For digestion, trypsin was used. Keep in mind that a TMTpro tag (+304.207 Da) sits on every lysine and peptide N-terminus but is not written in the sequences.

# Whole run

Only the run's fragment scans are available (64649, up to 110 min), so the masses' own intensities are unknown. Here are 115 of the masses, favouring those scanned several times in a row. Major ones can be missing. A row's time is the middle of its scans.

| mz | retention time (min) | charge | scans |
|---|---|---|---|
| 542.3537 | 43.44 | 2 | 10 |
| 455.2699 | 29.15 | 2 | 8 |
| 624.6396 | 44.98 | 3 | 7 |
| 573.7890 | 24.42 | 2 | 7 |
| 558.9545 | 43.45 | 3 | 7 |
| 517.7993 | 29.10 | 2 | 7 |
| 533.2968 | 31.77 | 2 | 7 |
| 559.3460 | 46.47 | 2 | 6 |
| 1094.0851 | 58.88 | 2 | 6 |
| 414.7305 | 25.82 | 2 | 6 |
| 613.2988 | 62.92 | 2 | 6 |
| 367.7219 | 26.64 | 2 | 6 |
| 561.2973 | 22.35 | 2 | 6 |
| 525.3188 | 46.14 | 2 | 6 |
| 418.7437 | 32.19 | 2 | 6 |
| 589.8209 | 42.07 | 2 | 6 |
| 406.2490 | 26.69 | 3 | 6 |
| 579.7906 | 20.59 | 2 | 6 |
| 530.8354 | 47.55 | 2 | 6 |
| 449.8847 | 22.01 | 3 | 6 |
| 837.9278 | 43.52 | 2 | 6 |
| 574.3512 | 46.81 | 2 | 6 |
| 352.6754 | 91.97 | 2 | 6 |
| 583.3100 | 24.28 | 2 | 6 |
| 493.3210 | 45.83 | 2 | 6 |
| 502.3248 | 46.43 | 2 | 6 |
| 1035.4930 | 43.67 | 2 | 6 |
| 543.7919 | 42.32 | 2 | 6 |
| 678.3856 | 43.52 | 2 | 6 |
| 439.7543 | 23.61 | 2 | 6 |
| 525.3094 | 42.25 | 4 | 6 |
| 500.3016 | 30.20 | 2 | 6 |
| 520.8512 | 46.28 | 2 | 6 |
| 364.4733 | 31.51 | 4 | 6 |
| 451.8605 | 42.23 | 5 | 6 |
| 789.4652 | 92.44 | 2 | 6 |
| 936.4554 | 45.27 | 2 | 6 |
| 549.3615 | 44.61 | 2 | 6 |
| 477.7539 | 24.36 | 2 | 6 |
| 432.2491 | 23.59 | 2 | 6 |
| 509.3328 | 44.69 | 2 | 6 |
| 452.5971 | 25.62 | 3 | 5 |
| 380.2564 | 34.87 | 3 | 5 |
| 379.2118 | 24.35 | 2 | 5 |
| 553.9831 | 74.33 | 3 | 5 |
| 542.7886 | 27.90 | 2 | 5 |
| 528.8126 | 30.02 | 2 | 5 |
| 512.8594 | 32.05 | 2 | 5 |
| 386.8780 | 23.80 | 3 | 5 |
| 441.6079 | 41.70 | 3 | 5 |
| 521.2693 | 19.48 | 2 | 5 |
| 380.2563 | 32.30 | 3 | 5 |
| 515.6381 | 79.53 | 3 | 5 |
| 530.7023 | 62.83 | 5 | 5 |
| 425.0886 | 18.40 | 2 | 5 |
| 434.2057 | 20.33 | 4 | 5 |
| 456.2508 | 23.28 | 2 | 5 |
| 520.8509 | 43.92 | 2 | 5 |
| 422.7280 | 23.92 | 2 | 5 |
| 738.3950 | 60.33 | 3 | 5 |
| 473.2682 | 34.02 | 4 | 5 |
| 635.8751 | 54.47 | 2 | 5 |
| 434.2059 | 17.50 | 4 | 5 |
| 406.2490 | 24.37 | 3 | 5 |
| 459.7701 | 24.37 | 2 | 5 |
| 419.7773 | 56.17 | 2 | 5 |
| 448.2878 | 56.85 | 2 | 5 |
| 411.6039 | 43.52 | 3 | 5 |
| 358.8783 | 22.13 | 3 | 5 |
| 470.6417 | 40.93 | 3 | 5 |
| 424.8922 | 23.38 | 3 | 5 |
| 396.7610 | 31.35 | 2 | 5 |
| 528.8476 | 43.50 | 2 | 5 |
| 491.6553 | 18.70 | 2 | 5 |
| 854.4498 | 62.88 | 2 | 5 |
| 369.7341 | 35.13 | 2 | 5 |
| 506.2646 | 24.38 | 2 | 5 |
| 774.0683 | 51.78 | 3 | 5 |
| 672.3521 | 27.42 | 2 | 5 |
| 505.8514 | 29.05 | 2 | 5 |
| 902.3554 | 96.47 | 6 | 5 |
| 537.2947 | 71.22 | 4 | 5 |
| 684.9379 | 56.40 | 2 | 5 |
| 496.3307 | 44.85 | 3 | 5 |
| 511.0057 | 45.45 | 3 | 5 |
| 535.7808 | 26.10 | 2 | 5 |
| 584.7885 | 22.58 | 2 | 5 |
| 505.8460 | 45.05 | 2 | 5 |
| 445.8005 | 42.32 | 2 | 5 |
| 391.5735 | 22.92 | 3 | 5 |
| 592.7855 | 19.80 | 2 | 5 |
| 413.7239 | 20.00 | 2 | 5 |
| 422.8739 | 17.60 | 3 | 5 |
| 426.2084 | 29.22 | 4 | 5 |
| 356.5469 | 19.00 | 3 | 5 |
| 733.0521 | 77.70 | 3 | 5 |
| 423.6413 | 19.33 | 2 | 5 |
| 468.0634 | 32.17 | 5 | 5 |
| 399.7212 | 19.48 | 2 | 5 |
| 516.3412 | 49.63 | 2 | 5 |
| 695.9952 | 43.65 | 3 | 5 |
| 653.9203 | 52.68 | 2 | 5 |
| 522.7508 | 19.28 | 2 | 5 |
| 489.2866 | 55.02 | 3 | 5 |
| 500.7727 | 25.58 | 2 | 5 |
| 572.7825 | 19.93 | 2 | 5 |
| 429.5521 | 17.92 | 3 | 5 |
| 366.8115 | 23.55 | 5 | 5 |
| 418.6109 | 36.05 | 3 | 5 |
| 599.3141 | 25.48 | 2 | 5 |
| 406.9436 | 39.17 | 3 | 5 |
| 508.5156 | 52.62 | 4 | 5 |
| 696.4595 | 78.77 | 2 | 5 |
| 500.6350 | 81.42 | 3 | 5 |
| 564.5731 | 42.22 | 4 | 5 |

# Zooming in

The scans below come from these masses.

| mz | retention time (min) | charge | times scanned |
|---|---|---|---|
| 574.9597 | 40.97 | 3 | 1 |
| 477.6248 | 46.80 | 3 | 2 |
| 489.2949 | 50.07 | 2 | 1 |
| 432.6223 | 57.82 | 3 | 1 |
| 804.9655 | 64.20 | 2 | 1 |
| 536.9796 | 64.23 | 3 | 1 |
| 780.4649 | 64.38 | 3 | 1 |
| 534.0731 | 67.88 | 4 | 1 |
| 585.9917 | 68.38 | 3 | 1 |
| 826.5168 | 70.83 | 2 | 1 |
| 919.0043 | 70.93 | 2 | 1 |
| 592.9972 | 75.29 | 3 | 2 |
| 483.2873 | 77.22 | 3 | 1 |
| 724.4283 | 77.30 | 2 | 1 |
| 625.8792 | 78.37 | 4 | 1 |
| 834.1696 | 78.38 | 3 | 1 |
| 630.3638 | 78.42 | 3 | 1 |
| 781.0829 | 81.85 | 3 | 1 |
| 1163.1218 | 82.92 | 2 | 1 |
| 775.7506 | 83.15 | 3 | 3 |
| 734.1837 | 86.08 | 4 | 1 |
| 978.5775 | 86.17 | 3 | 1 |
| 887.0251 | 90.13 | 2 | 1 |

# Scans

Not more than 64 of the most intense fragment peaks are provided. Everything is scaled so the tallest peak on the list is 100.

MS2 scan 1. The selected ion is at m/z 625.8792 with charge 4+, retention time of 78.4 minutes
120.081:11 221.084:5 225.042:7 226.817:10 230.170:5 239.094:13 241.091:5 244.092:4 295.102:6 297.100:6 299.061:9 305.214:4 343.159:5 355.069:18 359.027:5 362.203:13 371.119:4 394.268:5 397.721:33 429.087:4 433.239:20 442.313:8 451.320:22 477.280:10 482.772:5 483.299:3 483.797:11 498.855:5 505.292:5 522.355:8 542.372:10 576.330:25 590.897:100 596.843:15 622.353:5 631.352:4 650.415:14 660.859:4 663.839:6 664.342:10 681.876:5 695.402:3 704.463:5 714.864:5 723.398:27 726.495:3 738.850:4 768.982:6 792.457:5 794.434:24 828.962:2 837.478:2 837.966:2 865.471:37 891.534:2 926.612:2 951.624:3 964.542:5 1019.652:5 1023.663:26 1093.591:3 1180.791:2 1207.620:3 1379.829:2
What each peak is:
mz,ion
451.320,y1 +K
442.313,y2(2+) +K
498.855,y3(2+) +I
542.372,y4(2+) +S
1180.791,y5 +P
590.897,y5(2+)
394.268,y5(3+)
704.463,y7(2+) +NI
768.982,y8(2+) +E
505.292,b2 +AE
576.330,b3 +A
723.398,b4 +F
794.434,b5 +A
865.471,b6 +A
964.542,b7 +V
1093.591,b8 +E
1207.620,b9 +N
695.402,a4
837.478,a6
244.092,internal-EN
343.159,internal-VEN
120.081,F immonium
305.214,whole tag
Suggested sequence: AEAFAAVENIPSIKK - confident, 99%

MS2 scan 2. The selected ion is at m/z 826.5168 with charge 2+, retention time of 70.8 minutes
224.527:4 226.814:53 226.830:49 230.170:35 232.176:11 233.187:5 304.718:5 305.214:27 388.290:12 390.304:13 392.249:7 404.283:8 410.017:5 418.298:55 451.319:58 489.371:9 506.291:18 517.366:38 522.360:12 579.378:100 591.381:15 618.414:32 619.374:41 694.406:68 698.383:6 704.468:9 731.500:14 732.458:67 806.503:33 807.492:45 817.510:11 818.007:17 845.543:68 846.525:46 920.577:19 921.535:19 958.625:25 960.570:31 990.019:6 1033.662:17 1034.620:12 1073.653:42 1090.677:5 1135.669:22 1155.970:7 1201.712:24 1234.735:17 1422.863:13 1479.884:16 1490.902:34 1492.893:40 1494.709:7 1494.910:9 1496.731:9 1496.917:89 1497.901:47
What each peak is:
mz,ion
451.319,y1 +K
579.378,y2 +Q
806.503,y4 +NI
921.535,y5 +D
1034.620,y6 +I
1135.669,y7 +T
1234.735,y8 +V
418.298,b1 +L
517.366,b2 +V
618.414,b3 +T
731.500,b4 +I
846.525,b5 +D
960.570,b6 +N
1073.653,b7 +I
1201.712,b8 +Q
390.304,a1
489.371,a2
817.510,prec-H2O(2+)
818.007,prec-NH3(2+)
305.214,whole tag
Suggested sequence: LVTIDNIQK - confident, 99%

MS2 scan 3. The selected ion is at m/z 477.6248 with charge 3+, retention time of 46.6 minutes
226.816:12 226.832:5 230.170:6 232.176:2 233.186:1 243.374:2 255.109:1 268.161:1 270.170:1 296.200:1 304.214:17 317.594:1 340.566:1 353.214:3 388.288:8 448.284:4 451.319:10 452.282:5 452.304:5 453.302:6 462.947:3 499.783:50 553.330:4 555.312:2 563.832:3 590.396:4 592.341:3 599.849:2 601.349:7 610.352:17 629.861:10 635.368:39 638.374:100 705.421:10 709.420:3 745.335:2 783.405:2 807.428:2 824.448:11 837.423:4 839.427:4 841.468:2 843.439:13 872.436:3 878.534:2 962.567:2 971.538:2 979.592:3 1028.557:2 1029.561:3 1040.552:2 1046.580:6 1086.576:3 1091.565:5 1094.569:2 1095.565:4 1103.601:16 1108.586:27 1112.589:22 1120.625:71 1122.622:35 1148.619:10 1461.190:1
What each peak is:
mz,ion
451.319,y1 +K
304.214,y2(2+) +R
878.534,y5 +GVD
979.592,y6 +T
452.282,b1 +F
553.330,b2 +T
610.352,b3 +G
709.420,b4 +V
824.448,b5 +D
590.396,y2-NH3
705.421,y3-NH3
353.214,y3-NH3(2+)
962.567,y6-NH3
592.341,b3-H2O
Suggested sequence: FTGVDRK - confident, 99%

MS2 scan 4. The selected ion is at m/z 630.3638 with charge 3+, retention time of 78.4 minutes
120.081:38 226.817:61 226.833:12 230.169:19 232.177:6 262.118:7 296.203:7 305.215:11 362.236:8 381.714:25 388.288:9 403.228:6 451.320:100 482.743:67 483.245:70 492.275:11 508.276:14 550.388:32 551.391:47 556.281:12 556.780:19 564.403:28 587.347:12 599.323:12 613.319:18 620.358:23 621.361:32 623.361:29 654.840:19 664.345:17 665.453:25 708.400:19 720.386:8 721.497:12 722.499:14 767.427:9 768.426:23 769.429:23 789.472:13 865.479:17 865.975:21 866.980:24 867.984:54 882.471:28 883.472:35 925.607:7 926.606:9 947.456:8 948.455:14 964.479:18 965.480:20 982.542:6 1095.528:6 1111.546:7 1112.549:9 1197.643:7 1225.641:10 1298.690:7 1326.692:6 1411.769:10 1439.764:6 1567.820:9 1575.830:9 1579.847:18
What each peak is:
mz,ion
451.320,y1 +K
564.403,y2 +L
665.453,y3 +T
925.607,y5 +FL
381.714,b3(2+) +RWD
964.479,b5 +SD
482.743,b5(2+)
1111.546,b6 +F
556.281,b6(2+)
947.456,b5-NH3
120.081,F immonium
305.215,whole tag
483.245,b5(2+) 13C
965.480,b5 13C
Suggested sequence: RWDSDFLTLK - confident, 99%

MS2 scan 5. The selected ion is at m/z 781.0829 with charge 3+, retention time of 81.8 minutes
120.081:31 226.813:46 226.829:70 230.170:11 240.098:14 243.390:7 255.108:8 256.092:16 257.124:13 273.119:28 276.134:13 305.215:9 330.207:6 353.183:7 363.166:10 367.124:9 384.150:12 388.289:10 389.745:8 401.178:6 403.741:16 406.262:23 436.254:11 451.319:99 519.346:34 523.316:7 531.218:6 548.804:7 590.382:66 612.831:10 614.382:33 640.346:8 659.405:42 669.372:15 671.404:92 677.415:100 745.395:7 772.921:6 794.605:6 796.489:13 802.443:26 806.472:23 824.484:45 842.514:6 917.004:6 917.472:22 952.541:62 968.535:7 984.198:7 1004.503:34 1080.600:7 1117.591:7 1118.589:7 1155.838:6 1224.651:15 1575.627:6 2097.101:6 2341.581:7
What each peak is:
mz,ion
451.319,y1 +K
614.382,y2 +Y
671.404,y3 +G
406.262,b1 +T
519.346,b2 +I
590.382,b3 +A
677.415,b4 +S
824.484,b5 +F
952.541,b6 +Q
1080.600,b7 +Q
659.405,b4-H2O
806.472,b5-H2O
796.489,a5
257.124,internal-QQ
276.134,internal-FQ
363.166,internal-SFQ
120.081,F immonium
305.215,whole tag
Suggested sequence: TIASFQQQLSDM[Oxidation]GYK - confident, 99%

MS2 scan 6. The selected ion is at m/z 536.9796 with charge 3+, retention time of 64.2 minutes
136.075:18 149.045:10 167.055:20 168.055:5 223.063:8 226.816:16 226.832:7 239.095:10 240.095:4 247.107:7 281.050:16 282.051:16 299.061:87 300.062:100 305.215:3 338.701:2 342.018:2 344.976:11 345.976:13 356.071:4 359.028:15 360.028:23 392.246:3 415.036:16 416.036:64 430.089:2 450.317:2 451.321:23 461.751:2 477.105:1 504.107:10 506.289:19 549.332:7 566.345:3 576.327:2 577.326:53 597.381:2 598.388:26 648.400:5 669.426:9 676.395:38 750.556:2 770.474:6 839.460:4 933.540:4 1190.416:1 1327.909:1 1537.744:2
What each peak is:
mz,ion
451.321,y1 +K
598.388,y2 +F
669.426,y3 +A
770.474,y4 +T
933.540,y5 +Y
392.246,b1 +S
506.289,b2 +N
577.326,b3 +A
676.395,b4 +V
839.460,b5 +Y
549.332,a3
648.400,a4
136.075,Y immonium
305.215,whole tag
Suggested sequence: SNAVYTAFK - confident, 99%

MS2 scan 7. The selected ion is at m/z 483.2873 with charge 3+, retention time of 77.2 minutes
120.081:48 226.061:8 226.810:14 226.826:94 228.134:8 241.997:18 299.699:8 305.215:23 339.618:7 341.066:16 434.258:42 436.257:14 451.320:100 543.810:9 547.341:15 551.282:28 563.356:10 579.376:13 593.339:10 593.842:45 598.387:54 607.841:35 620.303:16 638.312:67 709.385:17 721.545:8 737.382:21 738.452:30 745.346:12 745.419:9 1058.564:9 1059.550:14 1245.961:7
What each peak is:
mz,ion
451.320,y1 +K
598.387,y2 +F
299.699,y2(2+)
436.257,b1 +M
551.282,b2 +D
638.312,b3 +S
737.382,b4 +V
620.303,b3-H2O
709.385,a4
120.081,F immonium
305.215,whole tag
Suggested sequence: MDSVLFK - confident, 98%

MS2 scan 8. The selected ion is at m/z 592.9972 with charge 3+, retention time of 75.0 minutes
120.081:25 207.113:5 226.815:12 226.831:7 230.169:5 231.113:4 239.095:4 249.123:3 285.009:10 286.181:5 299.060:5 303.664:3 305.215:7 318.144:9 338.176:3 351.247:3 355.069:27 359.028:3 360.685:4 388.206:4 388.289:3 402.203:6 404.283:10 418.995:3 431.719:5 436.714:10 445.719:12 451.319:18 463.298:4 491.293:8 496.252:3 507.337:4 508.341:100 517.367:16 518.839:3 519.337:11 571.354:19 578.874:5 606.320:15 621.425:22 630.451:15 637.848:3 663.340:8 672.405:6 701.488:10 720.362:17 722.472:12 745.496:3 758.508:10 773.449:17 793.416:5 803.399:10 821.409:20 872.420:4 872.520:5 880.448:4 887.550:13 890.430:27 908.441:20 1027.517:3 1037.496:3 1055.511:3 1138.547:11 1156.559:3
What each peak is:
mz,ion
451.319,y1 +K
508.341,y2 +G
621.425,y3 +L
722.472,y4 +T
491.293,b1 +W
606.320,b2 +N[Deamidated]
663.340,b3 +G
720.362,b4 +G
821.409,b5 +T
908.441,b6 +S
1055.511,b7 +F
1156.559,b8 +T
803.399,b5-H2O
890.430,b6-H2O
1037.496,b7-H2O
1138.547,b8-H2O
463.298,a1
793.416,a5
880.448,a6
1027.517,a7
231.113,internal-FT-H2O
249.123,internal-FT
120.081,F immonium
305.215,whole tag
Suggested sequence: WN[Deamidated]GGTSFTLGK - confident, 99%

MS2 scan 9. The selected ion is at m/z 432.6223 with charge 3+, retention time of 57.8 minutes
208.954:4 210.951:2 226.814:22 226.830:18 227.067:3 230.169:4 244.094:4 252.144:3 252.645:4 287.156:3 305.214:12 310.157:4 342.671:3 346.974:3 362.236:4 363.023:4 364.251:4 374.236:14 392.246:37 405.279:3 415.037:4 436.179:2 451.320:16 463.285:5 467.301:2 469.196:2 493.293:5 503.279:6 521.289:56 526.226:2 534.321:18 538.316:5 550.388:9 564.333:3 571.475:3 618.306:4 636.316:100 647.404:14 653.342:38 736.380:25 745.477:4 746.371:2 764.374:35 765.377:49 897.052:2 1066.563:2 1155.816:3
What each peak is:
mz,ion
451.320,y1 +K
550.388,y2 +V
392.246,b1 +S
463.285,b2 +A
534.321,b3 +A
647.404,b4 +L
364.251,a1
305.214,whole tag
Suggested sequence: SAALVVK - confident, 98%

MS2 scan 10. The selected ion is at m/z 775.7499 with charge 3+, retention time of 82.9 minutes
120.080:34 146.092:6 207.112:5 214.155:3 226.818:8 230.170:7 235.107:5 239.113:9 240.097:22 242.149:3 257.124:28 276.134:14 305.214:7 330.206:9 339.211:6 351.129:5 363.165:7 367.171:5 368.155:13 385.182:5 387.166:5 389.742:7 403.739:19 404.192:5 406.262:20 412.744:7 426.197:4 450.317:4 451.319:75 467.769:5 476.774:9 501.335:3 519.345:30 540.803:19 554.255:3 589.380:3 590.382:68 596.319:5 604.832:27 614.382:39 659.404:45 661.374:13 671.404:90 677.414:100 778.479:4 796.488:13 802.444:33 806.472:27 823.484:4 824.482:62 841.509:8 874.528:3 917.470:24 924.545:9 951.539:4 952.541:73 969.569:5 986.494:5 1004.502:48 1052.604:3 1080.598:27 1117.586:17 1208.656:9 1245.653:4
Relative to scan 5, the neutral mass is about 16.00 Da lighter. Shared peaks include scan 5's b3, b4, b5, b6, b7, y1, y2 and y3.
What each peak is:
mz,ion
451.319,y1 +K
614.382,y2 +Y
671.404,y3 +G
802.444,y4 +M
917.470,y5 +D
1004.502,y6 +S
1117.586,y7 +L
1245.653,y8 +Q
406.262,b1 +T
519.345,b2 +I
590.382,b3 +A
677.414,b4 +S
824.482,b5 +F
952.541,b6 +Q
1080.598,b7 +Q
1208.656,b8 +Q
986.494,y6-H2O
501.335,b2-H2O
659.404,b4-H2O
806.472,b5-H2O
796.488,a5
924.545,a6
1052.604,a7
207.112,internal-SF-CO
214.155,internal-QL-CO
235.107,internal-SF
242.149,internal-QL
257.124,internal-QQ
276.134,internal-FQ
363.165,internal-SFQ
385.182,internal-QQQ
404.192,internal-FQQ
120.080,F immonium
305.214,whole tag
Suggested sequence: TIASFQQQLSDMGYK - confident, 99%

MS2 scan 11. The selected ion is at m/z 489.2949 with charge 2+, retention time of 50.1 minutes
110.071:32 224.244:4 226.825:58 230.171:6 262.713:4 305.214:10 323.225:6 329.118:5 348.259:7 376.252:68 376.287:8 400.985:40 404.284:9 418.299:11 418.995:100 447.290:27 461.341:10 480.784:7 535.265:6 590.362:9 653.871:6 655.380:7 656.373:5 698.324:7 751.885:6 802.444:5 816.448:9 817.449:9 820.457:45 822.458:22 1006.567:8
What each peak is: nothing assigned
Suggested sequence: unassigned

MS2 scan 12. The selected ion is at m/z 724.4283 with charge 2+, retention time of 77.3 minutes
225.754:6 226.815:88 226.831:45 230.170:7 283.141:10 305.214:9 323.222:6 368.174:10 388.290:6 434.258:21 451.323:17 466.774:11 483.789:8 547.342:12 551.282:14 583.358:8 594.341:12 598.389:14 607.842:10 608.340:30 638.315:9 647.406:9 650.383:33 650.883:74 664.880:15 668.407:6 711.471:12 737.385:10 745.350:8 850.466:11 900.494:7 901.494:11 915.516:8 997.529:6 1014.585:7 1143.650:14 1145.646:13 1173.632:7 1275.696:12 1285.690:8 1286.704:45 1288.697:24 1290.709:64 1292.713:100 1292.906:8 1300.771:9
The same neutral mass as scan 7, in a different charge state and at about the same time. The peaks in common include scan 7's b2, b3, b4, y1 and y2.
What each peak is:
mz,ion
451.323,y1 +K
598.389,y2 +F
711.471,y3 +L
551.282,b2 +MD
638.315,b3 +S
737.385,b4 +V
850.466,b5 +L
997.529,b6 +F
305.214,whole tag
Suggested sequence: MDSVLFK - probable, 90%

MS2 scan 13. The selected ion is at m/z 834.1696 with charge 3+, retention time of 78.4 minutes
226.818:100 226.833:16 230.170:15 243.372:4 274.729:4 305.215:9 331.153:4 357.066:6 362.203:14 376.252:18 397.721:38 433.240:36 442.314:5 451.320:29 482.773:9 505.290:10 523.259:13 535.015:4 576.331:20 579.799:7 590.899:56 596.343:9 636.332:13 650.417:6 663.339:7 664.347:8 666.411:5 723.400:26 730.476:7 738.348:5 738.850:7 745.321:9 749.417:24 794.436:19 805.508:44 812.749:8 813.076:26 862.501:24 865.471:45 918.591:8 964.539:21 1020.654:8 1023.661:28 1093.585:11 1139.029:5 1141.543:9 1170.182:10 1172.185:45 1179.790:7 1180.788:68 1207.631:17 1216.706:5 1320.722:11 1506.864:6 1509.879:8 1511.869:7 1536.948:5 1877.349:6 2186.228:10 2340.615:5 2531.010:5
The same neutral mass as scan 1, at another charge and at about the same time. Shared peaks include that scan's b6, b7, b8, b9, y1, y2(2+), y5 and y5(2+).
What each peak is:
mz,ion
451.320,y1 +K
442.314,y2(2+) +K
1180.788,y5 +PSI
590.899,y5(2+)
1536.948,y8 +ENI
376.252,b1 +A
505.290,b2 +E
576.331,b3 +A
723.400,b4 +F
794.436,b5 +A
865.471,b6 +A
964.539,b7 +V
1093.585,b8 +E
1207.631,b9 +N
1320.722,b10 +I
730.476,internal-PSIK
305.215,whole tag
Suggested sequence: AEAFAAVENIPSIKK - confident, 99%
Looks chimeric with: AMEILPGSLK [z=2] - b3 636.332, b4 749.417, y5 805.508, b5 862.501, y6 918.591

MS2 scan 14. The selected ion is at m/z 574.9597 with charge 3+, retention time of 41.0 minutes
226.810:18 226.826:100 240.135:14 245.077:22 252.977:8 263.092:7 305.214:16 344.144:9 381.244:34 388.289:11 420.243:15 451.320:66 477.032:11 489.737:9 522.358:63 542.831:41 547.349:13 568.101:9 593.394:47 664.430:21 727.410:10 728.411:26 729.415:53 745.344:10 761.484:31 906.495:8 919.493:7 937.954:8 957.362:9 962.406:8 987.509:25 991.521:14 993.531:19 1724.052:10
What each peak is: nothing assigned
Suggested sequence: unassigned

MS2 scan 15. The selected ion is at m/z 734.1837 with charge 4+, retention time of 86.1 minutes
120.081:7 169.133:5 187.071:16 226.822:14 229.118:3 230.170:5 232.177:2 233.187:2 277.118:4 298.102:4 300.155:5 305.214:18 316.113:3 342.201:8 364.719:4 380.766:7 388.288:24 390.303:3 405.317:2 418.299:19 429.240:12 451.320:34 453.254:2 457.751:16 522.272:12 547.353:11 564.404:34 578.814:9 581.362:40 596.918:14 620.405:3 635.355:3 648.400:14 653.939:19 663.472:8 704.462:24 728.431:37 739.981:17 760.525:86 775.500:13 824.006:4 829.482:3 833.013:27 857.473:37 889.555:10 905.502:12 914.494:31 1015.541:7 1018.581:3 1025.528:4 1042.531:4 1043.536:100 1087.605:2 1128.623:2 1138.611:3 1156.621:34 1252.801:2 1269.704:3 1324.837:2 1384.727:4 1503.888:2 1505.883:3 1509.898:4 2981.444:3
What each peak is:
mz,ion
451.320,y1 +K
564.404,y2 +I
663.472,y3 +V
760.525,y4 +P
380.766,y4(2+)
596.918,y5(2+) +K
653.939,y6(2+) +N
704.462,y7(2+) +T
739.981,y8(2+) +A
775.500,y9(2+) +A
833.013,y10(2+) +D
889.555,y11(2+) +I
418.299,b1 +L
581.362,b2 +Y
728.431,b3 +F
857.473,b4 +E
914.494,b5 +G
1043.536,b6 +E
1156.621,b7 +L
1269.704,b8 +I
1384.727,b9 +D
1087.605,b14(2+)
824.006,y10-H2O(2+)
1025.528,b6-H2O
1138.611,b7-H2O
390.303,a1
829.482,a4
1015.541,a6
1128.623,a7
187.071,internal-EG
229.118,internal-ID
277.118,internal-FE
298.102,internal-EGE-H2O
300.155,internal-GEL
316.113,internal-EGE
342.201,internal-LID
547.353,internal-NK
648.400,internal-TNK
120.081,F immonium
305.214,whole tag
Suggested sequence: LYFEGELIDAATNKPVIK - confident, 99%

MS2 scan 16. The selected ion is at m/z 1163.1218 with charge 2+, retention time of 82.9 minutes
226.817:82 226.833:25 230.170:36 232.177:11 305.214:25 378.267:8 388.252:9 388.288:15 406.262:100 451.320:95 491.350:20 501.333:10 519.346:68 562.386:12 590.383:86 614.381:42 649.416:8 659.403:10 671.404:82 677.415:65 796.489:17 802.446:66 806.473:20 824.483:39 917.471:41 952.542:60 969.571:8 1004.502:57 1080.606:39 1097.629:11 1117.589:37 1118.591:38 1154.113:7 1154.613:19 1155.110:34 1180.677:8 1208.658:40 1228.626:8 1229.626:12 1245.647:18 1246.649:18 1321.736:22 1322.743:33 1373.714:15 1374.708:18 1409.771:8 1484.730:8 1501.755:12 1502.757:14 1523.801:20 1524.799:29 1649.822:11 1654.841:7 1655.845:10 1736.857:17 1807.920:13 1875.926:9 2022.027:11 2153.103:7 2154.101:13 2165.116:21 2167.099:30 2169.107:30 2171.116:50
The same neutral mass as scan 10, at another charge and at about the same time. The peaks in common include that scan's y1, y2, y3, y4, y5, y6, y7 and y8.
What each peak is:
mz,ion
451.320,y1 +K
614.381,y2 +Y
671.404,y3 +G
802.446,y4 +M
917.471,y5 +D
1004.502,y6 +S
1117.589,y7 +L
1245.647,y8 +Q
1373.714,y9 +Q
1501.755,y10 +Q
406.262,b1 +T
519.346,b2 +I
590.383,b3 +A
677.415,b4 +S
824.483,b5 +F
952.542,b6 +Q
1080.606,b7 +Q
1208.658,b8 +Q
1321.736,b9 +L
1523.801,b11 +SD
1654.841,b12 +M
1228.626,y8-NH3
1484.730,y10-NH3
501.333,b2-H2O
659.403,b4-H2O
806.473,b5-H2O
378.267,a1
491.350,a2
562.386,a3
649.416,a4
796.489,a5
1154.113,prec-H2O(2+)
1154.613,prec-NH3(2+)
305.214,whole tag
1118.591,y7 13C
1155.110,prec-NH3(2+) 13C
1246.649,y8 13C
1322.743,b9 13C
1374.708,y9 13C
1502.757,y10 13C
1524.799,b11 13C
1655.845,b12 13C
Suggested sequence: TIASFQQQLSDMGYK - confident, 99%

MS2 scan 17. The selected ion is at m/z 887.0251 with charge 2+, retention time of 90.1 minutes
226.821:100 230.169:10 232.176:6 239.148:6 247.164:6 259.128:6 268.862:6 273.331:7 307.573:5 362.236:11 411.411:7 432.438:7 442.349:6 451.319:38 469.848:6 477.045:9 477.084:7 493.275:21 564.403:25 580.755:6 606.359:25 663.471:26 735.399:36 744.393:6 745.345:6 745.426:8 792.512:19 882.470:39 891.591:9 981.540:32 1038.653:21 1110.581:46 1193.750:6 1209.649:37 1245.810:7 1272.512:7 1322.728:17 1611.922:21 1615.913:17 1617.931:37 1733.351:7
What each peak is:
mz,ion
451.319,y1 +K
564.403,y2 +L
663.471,y3 +V
792.512,y4 +E
1038.653,y6 +FV
362.236,b1 +G
493.275,b2 +M
606.359,b3 +I
735.399,b4 +E
882.470,b5 +F
981.540,b6 +V
1110.581,b7 +E
1209.649,b8 +V
1322.728,b9 +L
Suggested sequence: GMIEFVEVLK - confident, 99%

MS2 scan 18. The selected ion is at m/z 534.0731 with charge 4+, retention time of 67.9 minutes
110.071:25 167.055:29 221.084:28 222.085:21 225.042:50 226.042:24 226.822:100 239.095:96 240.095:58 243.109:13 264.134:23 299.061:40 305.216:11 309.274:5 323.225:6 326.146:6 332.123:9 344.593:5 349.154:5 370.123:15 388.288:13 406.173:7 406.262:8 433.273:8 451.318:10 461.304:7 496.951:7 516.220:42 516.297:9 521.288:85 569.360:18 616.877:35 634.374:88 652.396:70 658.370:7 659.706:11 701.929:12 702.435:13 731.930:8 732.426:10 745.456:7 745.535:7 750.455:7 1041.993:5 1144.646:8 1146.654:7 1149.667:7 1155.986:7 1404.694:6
What each peak is:
mz,ion
516.297,y4
616.877,y9(2+)
652.396,y10(2+) +A
701.929,y11(2+) +V
750.455,y12(2+) +P
406.262,b1 +T
521.288,b2 +D
634.374,b3 +I
305.216,whole tag
702.435,y11(2+) 13C
Suggested sequence: TDIPVAGGAVKPLMR - confident, 99%

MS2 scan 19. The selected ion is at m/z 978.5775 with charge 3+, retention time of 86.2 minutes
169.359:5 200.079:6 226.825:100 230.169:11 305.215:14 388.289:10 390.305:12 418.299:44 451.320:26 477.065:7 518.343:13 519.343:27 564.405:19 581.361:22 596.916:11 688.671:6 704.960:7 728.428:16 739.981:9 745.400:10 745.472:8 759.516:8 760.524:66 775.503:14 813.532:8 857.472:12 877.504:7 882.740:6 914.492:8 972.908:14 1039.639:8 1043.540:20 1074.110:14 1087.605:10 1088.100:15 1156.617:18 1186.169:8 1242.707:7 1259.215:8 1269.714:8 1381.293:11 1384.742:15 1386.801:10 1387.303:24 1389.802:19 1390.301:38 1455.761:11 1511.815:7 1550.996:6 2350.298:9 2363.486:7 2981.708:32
Same neutral mass as scan 15, in a different charge state and at about the same time. Recurring here: scan 15's b9, b14(2+), y1, y2, y4, y5(2+), y8(2+) and y9(2+).
What each peak is:
mz,ion
451.320,y1 +K
564.405,y2 +I
760.524,y4 +PV
596.916,y5(2+) +K
739.981,y8(2+) +ATN
775.503,y9(2+) +A
418.299,b1 +L
581.361,b2 +Y
728.428,b3 +F
857.472,b4 +E
914.492,b5 +G
1043.540,b6 +E
1156.617,b7 +L
1269.714,b8 +I
1384.742,b9 +D
1455.761,b10 +A
1087.605,b14(2+)
390.305,a1
972.908,prec-NH3(3+)
305.215,whole tag
1088.100,b14(2+) 13C
Suggested sequence: LYFEGELIDAATNKPVIK - confident, 99%

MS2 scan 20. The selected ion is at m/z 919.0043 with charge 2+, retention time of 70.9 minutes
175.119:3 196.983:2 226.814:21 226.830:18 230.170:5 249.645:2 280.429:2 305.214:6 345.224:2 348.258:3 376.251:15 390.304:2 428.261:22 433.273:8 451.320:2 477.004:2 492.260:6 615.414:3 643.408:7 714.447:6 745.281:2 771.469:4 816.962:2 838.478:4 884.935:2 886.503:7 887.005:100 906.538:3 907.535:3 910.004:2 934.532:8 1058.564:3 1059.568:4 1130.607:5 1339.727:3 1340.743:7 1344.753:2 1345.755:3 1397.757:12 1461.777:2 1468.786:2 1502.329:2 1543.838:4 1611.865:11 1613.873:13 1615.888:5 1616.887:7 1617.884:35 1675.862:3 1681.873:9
What each peak is: nothing assigned
Suggested sequence: not identified

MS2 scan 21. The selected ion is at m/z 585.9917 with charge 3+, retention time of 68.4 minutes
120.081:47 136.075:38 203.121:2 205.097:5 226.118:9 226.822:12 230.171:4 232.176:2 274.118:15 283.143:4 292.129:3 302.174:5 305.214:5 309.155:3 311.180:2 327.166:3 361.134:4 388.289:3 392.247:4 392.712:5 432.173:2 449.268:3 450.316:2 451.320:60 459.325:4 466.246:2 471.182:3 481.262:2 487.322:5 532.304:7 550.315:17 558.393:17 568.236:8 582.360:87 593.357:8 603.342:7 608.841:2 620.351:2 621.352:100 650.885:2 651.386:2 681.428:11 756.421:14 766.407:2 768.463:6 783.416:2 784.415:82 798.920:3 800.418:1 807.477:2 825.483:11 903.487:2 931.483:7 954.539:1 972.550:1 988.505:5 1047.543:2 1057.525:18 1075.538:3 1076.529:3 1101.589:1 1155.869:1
What each peak is:
mz,ion
451.320,y1 +K
582.360,y2 +M
681.428,y3 +V
768.463,y4 +S
825.483,y5 +G
972.550,y6 +F
392.247,b1 +S
449.268,b2 +G
550.315,b3 +T
621.352,b4 +A
784.415,b5 +Y
931.483,b6 +F
988.505,b7 +G
1075.538,b8 +S
807.477,y5-H2O
954.539,y6-H2O
532.304,b3-H2O
603.342,b4-H2O
766.407,b5-H2O
1057.525,b8-H2O
593.357,a4
756.421,a5
903.487,a6
1047.543,a8
205.097,internal-FG
274.118,internal-FGS-H2O
292.129,internal-FGS
120.081,F immonium
136.075,Y immonium
305.214,whole tag
Suggested sequence: SGTAYFGSVMK - confident, 99%

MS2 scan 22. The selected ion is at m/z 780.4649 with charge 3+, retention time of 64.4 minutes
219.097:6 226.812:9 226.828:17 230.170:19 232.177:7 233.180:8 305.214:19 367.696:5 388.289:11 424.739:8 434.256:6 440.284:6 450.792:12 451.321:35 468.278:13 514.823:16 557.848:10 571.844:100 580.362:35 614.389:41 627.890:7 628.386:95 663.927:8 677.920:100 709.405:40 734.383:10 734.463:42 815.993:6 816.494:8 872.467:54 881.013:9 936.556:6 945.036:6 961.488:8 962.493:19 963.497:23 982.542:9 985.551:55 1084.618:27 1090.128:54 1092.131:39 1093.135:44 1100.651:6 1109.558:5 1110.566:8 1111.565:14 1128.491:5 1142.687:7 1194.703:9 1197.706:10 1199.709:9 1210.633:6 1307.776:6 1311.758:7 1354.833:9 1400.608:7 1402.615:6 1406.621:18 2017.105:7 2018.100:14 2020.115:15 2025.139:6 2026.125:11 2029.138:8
What each peak is:
mz,ion
451.321,y1 +K
580.362,y2 +E
709.405,y3 +E
872.467,y4 +Y
985.551,y5 +L
1084.618,y6 +V
1197.706,y7 +I
1311.758,y8 +N
936.556,y10(2+) +KQ
468.278,b1 +Y
450.792,b2(2+) +K
514.823,b3(2+) +Q
1142.687,b4 +N
571.844,b4(2+)
628.386,b5(2+) +I
1354.833,b6 +V
677.920,b6(2+)
734.463,b7(2+) +L
815.993,b8(2+) +Y
945.036,b10(2+) +EE
440.284,a1
305.214,whole tag
816.494,b8(2+) 13C
Suggested sequence: YKQNIVLYEEK - confident, 99%

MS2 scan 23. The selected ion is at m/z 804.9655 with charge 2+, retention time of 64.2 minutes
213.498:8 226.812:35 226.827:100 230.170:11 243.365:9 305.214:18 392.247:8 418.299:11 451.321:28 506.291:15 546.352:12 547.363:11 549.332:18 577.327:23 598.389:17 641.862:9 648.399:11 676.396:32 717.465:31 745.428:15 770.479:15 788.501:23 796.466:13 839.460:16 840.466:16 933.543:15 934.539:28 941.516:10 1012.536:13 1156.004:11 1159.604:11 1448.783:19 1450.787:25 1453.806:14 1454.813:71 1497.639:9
The same neutral mass as scan 6, in a different charge state and at about the same time. The peaks in common include scan 6's b2, b3, b4, b5, y1, y2, y4 and y5.
What each peak is:
mz,ion
451.321,y1 +K
598.389,y2 +F
770.479,y4 +TA
933.543,y5 +Y
392.247,b1 +S
506.291,b2 +N
577.327,b3 +A
676.396,b4 +V
839.460,b5 +Y
549.332,a3
648.399,a4
305.214,whole tag
840.466,b5 13C
Suggested sequence: SNAVYTAFK - confident, 99%

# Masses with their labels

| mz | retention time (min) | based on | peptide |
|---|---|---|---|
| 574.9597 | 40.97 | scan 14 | unknown |
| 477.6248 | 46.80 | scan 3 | FTGVDRK |
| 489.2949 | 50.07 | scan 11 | unknown |
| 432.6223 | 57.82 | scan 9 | SAALVVK |
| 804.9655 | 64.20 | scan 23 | SNAVYTAFK |
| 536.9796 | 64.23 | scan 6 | SNAVYTAFK |
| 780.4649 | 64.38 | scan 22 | YKQNIVLYEEK |
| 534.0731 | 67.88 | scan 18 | TDIPVAGGAVKPLMR |
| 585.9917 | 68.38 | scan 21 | SGTAYFGSVMK |
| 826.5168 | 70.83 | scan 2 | LVTIDNIQK |
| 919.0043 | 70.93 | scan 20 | unknown |
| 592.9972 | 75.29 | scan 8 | WN[Deamidated]GGTSFTLGK |
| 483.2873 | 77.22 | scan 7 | MDSVLFK |
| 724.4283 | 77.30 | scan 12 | MDSVLFK |
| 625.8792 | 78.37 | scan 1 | AEAFAAVENIPSIKK |
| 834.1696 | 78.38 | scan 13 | AEAFAAVENIPSIKK |
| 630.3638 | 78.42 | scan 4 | RWDSDFLTLK |
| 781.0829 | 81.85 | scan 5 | TIASFQQQLSDM[Oxidation]GYK |
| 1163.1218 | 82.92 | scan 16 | TIASFQQQLSDMGYK |
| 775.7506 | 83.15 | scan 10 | TIASFQQQLSDMGYK |
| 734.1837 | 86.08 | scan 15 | LYFEGELIDAATNKPVIK |
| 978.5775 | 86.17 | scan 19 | LYFEGELIDAATNKPVIK |
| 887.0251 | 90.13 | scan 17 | GMIEFVEVLK |